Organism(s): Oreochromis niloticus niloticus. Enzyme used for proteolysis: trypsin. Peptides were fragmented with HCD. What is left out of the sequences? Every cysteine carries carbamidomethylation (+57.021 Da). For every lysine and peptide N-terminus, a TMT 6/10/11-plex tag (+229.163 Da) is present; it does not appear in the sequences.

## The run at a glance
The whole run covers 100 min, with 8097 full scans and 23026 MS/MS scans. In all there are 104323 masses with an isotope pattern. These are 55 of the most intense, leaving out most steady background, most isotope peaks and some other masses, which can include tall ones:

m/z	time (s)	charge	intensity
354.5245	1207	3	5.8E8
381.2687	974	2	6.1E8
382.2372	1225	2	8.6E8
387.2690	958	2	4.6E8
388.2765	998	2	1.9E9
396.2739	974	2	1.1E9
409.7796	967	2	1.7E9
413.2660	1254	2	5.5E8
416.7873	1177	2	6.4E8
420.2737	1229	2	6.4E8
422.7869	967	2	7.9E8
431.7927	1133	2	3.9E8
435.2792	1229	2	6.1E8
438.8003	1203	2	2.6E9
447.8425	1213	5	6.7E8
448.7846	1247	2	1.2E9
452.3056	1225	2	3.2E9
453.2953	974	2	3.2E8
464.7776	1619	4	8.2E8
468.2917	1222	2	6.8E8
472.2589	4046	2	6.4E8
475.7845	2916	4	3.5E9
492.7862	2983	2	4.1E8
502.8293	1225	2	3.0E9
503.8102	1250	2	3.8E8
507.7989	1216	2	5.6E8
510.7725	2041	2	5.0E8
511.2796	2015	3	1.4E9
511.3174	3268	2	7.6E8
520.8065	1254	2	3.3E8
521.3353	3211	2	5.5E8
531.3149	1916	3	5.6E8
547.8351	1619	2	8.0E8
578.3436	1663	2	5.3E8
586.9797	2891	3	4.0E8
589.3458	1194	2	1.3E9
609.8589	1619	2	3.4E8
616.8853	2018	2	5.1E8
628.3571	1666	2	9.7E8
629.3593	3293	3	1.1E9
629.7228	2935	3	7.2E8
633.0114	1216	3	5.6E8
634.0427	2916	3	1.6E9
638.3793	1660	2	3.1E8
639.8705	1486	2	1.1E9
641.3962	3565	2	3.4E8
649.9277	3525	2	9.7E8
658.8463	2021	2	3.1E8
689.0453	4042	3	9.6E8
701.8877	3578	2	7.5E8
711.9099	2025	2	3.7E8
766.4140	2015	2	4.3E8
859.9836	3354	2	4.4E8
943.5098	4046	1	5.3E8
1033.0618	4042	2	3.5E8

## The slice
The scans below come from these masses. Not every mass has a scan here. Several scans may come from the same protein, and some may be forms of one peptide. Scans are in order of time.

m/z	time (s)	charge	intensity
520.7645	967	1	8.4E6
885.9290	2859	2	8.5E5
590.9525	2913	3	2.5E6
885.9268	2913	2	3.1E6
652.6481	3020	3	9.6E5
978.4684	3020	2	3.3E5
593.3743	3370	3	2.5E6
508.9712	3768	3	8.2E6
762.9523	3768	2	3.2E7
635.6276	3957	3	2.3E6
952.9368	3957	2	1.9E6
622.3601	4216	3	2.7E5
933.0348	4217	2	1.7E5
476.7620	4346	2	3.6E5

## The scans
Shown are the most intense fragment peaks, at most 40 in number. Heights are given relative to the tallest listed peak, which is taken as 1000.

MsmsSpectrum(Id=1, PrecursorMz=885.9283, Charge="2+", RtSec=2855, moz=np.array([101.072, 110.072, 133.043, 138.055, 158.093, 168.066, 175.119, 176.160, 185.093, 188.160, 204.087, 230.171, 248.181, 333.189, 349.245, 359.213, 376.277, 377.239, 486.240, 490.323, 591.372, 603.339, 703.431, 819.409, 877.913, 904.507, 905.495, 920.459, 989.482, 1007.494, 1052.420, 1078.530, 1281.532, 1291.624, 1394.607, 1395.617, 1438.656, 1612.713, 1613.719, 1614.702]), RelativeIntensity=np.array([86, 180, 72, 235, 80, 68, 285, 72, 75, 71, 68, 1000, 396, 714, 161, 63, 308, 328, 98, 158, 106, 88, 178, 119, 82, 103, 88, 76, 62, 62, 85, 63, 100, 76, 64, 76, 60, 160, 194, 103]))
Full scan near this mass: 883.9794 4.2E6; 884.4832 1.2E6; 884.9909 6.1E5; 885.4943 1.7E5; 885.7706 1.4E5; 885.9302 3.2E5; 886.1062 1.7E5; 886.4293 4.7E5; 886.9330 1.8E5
Sequences that fit: {"FLTQGEVCCNGTR": "almost certain"}
Peaks accounted for: {"101.072": "imm Q", "133.043": "imm C(cam)", "158.093": "y1-NH3", "175.119": "y1", "230.171": "cleaved tag", "333.189": "y3", "349.245": "a1", "377.239": "b1", "490.323": "b2", "591.372": "b3", "905.495": "b6", "1052.420": "y9", "1281.532": "y11", "1394.607": "y12", "1395.617": "y12 isotope", "1438.656": "b10"}

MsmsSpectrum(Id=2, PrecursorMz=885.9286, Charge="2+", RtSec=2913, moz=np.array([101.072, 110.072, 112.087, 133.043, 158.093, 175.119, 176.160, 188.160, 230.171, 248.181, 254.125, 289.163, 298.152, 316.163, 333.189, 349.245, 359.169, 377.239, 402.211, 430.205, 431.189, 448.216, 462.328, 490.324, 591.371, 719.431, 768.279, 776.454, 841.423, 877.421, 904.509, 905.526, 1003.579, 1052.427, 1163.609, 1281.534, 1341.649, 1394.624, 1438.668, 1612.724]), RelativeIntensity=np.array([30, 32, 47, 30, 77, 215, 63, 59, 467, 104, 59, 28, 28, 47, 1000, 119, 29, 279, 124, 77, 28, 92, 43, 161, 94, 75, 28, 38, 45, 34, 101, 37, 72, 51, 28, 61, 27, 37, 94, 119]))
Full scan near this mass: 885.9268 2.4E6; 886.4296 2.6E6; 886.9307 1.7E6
Same precursor as scan 1. The peaks in common include scan 1's b2, b3, b10, y1, y3, y9, y11 and y12.
Sequences that fit: {"FLTQGEVCCNGTR": "almost certain"}
Peaks accounted for: {"101.072": "imm Q", "112.087": "imm R-NH3", "133.043": "imm C(cam)", "158.093": "y1-NH3", "175.119": "y1", "230.171": "cleaved tag", "316.163": "y3-NH3", "333.189": "y3", "349.245": "a1", "377.239": "b1", "430.205": "y4-NH3", "462.328": "a2", "490.324": "b2", "591.371": "b3", "719.431": "b4", "776.454": "b5", "877.421": "p-NH3^2", "1052.427": "y9", "1281.534": "y11", "1394.624": "y12", "1438.668": "b10"}

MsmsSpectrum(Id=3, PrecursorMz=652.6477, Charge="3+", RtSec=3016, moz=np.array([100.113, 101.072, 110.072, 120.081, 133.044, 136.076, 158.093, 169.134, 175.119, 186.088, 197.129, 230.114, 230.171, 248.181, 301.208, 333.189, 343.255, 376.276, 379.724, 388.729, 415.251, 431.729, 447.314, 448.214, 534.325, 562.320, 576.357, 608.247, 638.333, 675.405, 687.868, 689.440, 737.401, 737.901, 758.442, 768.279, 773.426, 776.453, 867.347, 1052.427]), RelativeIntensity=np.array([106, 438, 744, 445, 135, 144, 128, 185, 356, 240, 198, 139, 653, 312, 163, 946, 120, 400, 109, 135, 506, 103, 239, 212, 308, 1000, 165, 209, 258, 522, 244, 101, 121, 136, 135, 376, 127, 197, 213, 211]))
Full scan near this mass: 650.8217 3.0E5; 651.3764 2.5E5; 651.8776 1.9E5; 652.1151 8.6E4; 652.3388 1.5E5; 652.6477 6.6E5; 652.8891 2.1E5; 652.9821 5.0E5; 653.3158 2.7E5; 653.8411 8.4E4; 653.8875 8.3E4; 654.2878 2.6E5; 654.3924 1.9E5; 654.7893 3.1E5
Against scan 2, this peptide measures about 185.08 Da heavier. The peaks in common include that scan's y1, y3 and y9. Moved by the same mass: scan 2's b1 to 562.320 (b3 here), b2 to 675.405 (b4 here), b3 to 776.453 (b5 here).
Sequences that fit: {"ANFLTQGEVCCNGTR": "almost certain"}
Peaks accounted for: {"101.072": "imm Q", "120.081": "imm F", "133.044": "imm C(cam)", "158.093": "y1-NH3", "175.119": "y1", "186.088": "internal-QG", "230.114": "internal-TQ", "230.171": "cleaved tag", "301.208": "b1", "333.189": "y3", "415.251": "b2", "534.325": "a3", "562.320": "b3", "675.405": "b4", "758.442": "b5-H2O", "776.453": "b5", "1052.427": "y9"}

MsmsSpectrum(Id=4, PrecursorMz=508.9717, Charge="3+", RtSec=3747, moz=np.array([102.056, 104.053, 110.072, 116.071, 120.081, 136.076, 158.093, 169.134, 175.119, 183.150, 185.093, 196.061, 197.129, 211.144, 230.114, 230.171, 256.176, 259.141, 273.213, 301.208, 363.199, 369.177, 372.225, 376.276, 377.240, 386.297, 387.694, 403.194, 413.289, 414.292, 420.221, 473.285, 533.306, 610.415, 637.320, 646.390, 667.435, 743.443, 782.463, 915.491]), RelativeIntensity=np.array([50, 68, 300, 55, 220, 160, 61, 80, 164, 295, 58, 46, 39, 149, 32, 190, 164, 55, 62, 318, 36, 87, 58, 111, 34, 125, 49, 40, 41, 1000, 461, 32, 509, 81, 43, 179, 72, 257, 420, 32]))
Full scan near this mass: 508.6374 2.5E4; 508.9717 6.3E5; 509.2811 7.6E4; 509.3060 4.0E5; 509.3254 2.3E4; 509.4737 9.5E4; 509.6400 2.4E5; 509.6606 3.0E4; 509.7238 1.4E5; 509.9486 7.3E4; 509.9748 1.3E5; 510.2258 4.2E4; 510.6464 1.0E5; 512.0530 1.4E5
Sequences that fit: {"AIPVGDPLLGSTR": "almost certain"}
Peaks accounted for: {"158.093": "y1-NH3", "169.134": "internal-PV-CO", "175.119": "y1", "183.150": "internal-IP-CO", "197.129": "internal-PV", "211.144": "internal-IP", "230.171": "cleaved tag", "259.141": "y2-NH3", "273.213": "a1", "301.208": "b1", "363.199": "y3", "369.177": "internal-PVGD", "372.225": "y7^2", "386.297": "a2", "403.194": "y4-NH3", "414.292": "b2", "420.221": "y4", "533.306": "y5", "610.415": "b4", "646.390": "y6", "667.435": "b5", "743.443": "y7", "782.463": "b6", "915.491": "y9"}

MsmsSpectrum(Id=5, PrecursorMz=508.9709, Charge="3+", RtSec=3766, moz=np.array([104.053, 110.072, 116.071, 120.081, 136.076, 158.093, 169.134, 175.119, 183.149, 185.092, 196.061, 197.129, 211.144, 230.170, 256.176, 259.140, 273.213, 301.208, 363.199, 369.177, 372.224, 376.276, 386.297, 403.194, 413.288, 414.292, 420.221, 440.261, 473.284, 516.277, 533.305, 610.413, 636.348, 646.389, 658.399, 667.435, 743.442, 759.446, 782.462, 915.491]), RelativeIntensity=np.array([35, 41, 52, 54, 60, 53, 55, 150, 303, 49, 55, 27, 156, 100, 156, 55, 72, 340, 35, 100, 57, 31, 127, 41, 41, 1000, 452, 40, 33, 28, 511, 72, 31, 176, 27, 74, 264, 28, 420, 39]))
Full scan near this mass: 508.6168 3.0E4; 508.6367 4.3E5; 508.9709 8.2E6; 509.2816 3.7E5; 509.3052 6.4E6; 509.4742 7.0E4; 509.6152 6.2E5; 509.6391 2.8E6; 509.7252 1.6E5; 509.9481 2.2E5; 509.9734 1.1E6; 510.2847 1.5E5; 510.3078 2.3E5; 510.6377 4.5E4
Same precursor as scan 4 and at about the same time. Recurring here: that scan's y1, y3, y4, y5, y6, y7, y7^2 and y9.
Sequences that fit: {"AIPVGDPLLGSTR": "almost certain"}
Peaks accounted for: {"158.093": "y1-NH3", "169.134": "internal-PV-CO", "175.119": "y1", "183.149": "internal-IP-CO", "197.129": "internal-PV", "211.144": "internal-IP", "230.170": "cleaved tag", "259.140": "y2-NH3", "273.213": "a1", "301.208": "b1", "363.199": "y3", "369.177": "internal-PVGD", "372.224": "y7^2", "386.297": "a2", "403.194": "y4-NH3", "414.292": "b2", "420.221": "y4", "516.277": "y5-NH3", "533.305": "y5", "610.413": "b4", "646.389": "y6", "667.435": "b5", "743.442": "y7", "782.462": "b6", "915.491": "y9"}

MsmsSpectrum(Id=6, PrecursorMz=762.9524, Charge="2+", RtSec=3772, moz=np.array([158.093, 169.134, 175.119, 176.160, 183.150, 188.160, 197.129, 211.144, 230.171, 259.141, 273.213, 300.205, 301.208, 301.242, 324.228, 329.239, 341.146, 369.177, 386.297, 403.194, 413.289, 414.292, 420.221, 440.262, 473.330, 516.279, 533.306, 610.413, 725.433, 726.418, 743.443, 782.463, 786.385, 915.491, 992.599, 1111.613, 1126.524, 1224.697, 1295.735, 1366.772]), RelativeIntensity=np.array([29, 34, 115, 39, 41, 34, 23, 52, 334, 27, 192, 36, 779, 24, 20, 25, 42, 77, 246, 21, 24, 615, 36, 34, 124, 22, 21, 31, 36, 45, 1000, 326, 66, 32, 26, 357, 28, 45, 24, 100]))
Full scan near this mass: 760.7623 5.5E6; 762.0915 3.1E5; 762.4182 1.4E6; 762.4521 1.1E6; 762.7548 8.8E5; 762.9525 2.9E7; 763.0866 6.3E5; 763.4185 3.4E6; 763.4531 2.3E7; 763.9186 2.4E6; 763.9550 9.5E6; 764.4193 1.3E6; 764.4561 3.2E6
The same neutral mass as scan 5, in a different charge state and at about the same time. Recurring here: that scan's b2, b4, b6, y1, y4, y5, y7 and y9.
Sequences that fit: {"AIPVGDPLLGSTR": "almost certain"}
Peaks accounted for: {"158.093": "y1-NH3", "169.134": "internal-PV-CO", "175.119": "y1", "183.150": "internal-IP-CO", "197.129": "internal-PV", "211.144": "internal-IP", "230.171": "cleaved tag", "259.141": "y2-NH3", "273.213": "a1", "301.208": "b1", "324.228": "internal-PLL", "369.177": "internal-PVGD", "386.297": "a2", "403.194": "y4-NH3", "414.292": "b2", "420.221": "y4", "516.279": "y5-NH3", "533.306": "y5", "610.413": "b4", "725.433": "y7-H2O", "726.418": "y7-NH3", "743.443": "y7", "782.463": "b6", "915.491": "y9", "992.599": "b8", "1111.613": "y11", "1224.697": "y12"}

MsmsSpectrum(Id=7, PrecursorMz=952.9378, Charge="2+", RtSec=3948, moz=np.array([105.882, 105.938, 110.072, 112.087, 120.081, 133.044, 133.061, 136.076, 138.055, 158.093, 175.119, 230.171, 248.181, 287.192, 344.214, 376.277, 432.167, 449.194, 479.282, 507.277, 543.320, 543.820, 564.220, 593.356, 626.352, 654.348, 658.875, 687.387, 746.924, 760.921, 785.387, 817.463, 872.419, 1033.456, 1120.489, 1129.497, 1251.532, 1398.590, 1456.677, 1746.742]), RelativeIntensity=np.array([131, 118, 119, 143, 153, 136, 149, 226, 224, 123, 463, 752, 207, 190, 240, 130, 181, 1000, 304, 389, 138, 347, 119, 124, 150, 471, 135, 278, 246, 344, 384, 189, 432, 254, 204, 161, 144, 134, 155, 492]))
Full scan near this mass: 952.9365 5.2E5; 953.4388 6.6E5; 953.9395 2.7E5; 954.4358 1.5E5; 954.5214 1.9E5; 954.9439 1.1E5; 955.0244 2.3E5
Sequences that fit: {"GGYFMSPCVLDNCR": "almost certain"}
Peaks accounted for: {"112.087": "imm R-NH3", "120.081": "imm F", "133.044": "imm C(cam)", "136.076": "imm Y", "158.093": "y1-NH3", "175.119": "y1", "230.171": "cleaved tag", "287.192": "b1", "344.214": "b2", "432.167": "y3-NH3", "449.194": "y3", "479.282": "a3", "507.277": "b3", "564.220": "y4", "626.352": "a4", "654.348": "b4", "785.387": "b5", "872.419": "b6", "1033.456": "y8", "1120.489": "y9", "1129.497": "b8", "1251.532": "y10", "1398.590": "y11", "1456.677": "b11"}

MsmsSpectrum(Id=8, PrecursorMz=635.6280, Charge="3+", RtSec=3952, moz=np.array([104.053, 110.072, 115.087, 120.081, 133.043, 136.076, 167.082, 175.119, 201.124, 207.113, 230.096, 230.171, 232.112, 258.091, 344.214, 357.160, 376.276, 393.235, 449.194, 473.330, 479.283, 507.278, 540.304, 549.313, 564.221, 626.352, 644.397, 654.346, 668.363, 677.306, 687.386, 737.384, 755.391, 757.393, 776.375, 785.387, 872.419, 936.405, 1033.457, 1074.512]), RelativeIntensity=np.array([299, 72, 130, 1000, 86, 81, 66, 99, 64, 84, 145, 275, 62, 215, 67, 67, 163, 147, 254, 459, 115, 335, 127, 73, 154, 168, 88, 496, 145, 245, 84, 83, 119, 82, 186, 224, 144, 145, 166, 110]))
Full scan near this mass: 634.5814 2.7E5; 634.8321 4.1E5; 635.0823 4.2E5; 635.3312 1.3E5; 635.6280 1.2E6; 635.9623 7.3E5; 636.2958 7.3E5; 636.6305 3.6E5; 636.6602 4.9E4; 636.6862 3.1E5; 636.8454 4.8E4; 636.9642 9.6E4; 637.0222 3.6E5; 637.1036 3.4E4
Same neutral mass as scan 7, in a different charge state and at about the same time. The peaks in common include that scan's b3, b4, b5, b6, y1, y3, y4 and y8.
Sequences that fit: {"GGYFMSPCVLDNCR": "almost certain"}
Peaks accounted for: {"104.053": "imm M", "120.081": "imm F", "133.043": "imm C(cam)", "136.076": "imm Y", "175.119": "y1", "230.096": "internal-PC-CO", "230.171": "cleaved tag", "258.091": "internal-PC", "344.214": "b2", "357.160": "internal-PCV", "449.194": "y3", "479.283": "a3", "507.278": "b3", "564.221": "y4", "626.352": "a4", "654.346": "b4", "677.306": "y5", "757.393": "a5", "776.375": "y6", "785.387": "b5", "872.419": "b6", "936.405": "y7", "1033.457": "y8"}

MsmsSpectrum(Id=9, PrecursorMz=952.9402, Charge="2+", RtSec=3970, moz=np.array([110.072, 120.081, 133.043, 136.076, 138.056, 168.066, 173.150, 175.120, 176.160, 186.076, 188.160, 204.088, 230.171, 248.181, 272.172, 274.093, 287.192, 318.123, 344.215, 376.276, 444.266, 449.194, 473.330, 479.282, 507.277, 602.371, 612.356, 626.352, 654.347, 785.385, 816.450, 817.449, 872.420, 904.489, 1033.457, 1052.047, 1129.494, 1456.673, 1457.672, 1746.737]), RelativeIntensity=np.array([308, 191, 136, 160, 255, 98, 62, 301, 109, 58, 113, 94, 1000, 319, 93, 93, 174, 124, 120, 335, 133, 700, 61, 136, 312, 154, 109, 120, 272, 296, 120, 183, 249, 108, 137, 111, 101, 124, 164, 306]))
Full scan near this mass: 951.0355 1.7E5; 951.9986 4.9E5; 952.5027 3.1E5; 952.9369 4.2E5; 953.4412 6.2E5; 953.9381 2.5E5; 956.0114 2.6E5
Same neutral mass as scan 8, in a different charge state and at about the same time. Recurring here: that scan's b2, b3, b4, b5, b6, y1, y3 and y8.
Sequences that fit: {"GGYFMSPCVLDNCR": "almost certain"}
Peaks accounted for: {"120.081": "imm F", "133.043": "imm C(cam)", "136.076": "imm Y", "175.120": "y1", "230.171": "cleaved tag", "287.192": "b1", "318.123": "y2-NH3", "344.215": "b2", "449.194": "y3", "479.282": "a3", "507.277": "b3", "626.352": "a4", "654.347": "b4", "785.385": "b5", "872.420": "b6", "1033.457": "y8", "1129.494": "b8", "1456.673": "b11", "1457.672": "b11 isotope"}

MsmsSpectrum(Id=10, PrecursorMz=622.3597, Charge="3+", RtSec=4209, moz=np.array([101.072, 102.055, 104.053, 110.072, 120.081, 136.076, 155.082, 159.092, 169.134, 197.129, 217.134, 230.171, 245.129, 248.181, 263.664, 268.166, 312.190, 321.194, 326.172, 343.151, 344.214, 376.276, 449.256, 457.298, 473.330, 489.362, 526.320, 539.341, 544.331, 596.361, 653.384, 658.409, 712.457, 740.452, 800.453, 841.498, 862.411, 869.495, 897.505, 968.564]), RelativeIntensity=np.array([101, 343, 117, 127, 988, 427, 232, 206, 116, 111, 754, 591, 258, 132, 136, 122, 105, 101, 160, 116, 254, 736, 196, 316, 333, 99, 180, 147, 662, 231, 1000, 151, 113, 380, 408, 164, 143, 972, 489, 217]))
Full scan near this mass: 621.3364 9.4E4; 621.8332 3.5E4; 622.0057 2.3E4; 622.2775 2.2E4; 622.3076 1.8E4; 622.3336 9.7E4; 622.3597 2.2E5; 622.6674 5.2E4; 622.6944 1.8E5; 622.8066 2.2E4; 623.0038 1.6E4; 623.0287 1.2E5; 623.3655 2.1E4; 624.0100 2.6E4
Sequences that fit: {"NISPVEVPFGGYK": "almost certain"}
Peaks accounted for: {"102.055": "imm E", "120.081": "imm F", "136.076": "imm Y", "169.134": "internal-PV-CO", "197.129": "internal-PV", "217.134": "internal-PF-CO", "230.171": "cleaved tag", "245.129": "internal-PF", "326.172": "internal-PVE", "344.214": "b1", "376.276": "y1", "449.256": "y6^2", "457.298": "b2", "526.320": "b3-H2O", "539.341": "y2", "544.331": "b3", "596.361": "y3", "653.384": "y4", "712.457": "a5", "740.452": "b5", "800.453": "y5", "841.498": "a6", "869.495": "b6", "897.505": "y6", "968.564": "b7"}

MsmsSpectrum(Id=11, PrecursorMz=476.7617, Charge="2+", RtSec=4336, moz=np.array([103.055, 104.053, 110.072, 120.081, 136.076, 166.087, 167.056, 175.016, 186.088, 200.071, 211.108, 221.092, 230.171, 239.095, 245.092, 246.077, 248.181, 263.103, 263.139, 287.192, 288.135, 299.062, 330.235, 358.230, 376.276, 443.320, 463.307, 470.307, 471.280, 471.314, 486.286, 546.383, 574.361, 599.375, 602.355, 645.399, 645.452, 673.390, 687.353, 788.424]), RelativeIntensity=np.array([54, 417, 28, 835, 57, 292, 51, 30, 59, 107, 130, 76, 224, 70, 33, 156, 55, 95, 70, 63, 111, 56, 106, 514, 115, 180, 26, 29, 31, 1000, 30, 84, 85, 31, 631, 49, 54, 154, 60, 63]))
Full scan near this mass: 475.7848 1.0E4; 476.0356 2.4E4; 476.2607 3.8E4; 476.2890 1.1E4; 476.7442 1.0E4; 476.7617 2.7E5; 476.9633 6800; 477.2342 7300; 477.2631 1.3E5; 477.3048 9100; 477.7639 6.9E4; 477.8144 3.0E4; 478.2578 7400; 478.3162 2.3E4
Sequences that fit: {"GALMANF": "almost certain"}
Peaks accounted for: {"104.053": "imm M", "120.081": "imm F", "166.087": "y1", "186.088": "internal-AN", "230.171": "cleaved tag", "263.103": "y2-NH3", "287.192": "b1", "330.235": "a2", "358.230": "b2", "443.320": "a3", "471.314": "b3", "574.361": "a4", "602.355": "b4", "645.399": "a5", "673.390": "b5"}

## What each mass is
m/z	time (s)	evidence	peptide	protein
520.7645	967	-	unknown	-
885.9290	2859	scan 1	FLTQGEVCCNGTR	ALDH9A1
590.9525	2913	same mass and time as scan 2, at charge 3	FLTQGEVCCNGTR	ALDH9A1
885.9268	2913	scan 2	FLTQGEVCCNGTR	ALDH9A1
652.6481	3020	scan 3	ANFLTQGEVCCNGTR	ALDH9A1
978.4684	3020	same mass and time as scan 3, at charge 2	ANFLTQGEVCCNGTR	ALDH9A1
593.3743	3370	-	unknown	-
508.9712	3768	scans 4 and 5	AIPVGDPLLGSTR	ALDH9A1
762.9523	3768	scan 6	AIPVGDPLLGSTR	ALDH9A1
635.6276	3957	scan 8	GGYFMSPCVLDNCR	a variant or close relative of ALDH9A1
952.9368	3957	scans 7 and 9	GGYFMSPCVLDNCR	a variant or close relative of ALDH9A1
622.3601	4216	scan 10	NISPVEVPFGGYK	a variant or close relative of ALDH9A1
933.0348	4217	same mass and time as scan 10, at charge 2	NISPVEVPFGGYK	a variant or close relative of ALDH9A1
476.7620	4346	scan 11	GALMANF	ALDH9A1

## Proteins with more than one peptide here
- Scans 1, 2, 3, 4, 5, 6, 7, 8, 9, 10 and 11: 6 peptides of Aldehyde dehydrogenase 9 family, member A1a, tandem duplicate 2 (ALDH9A1, A0A669D9C5) or of its close relatives.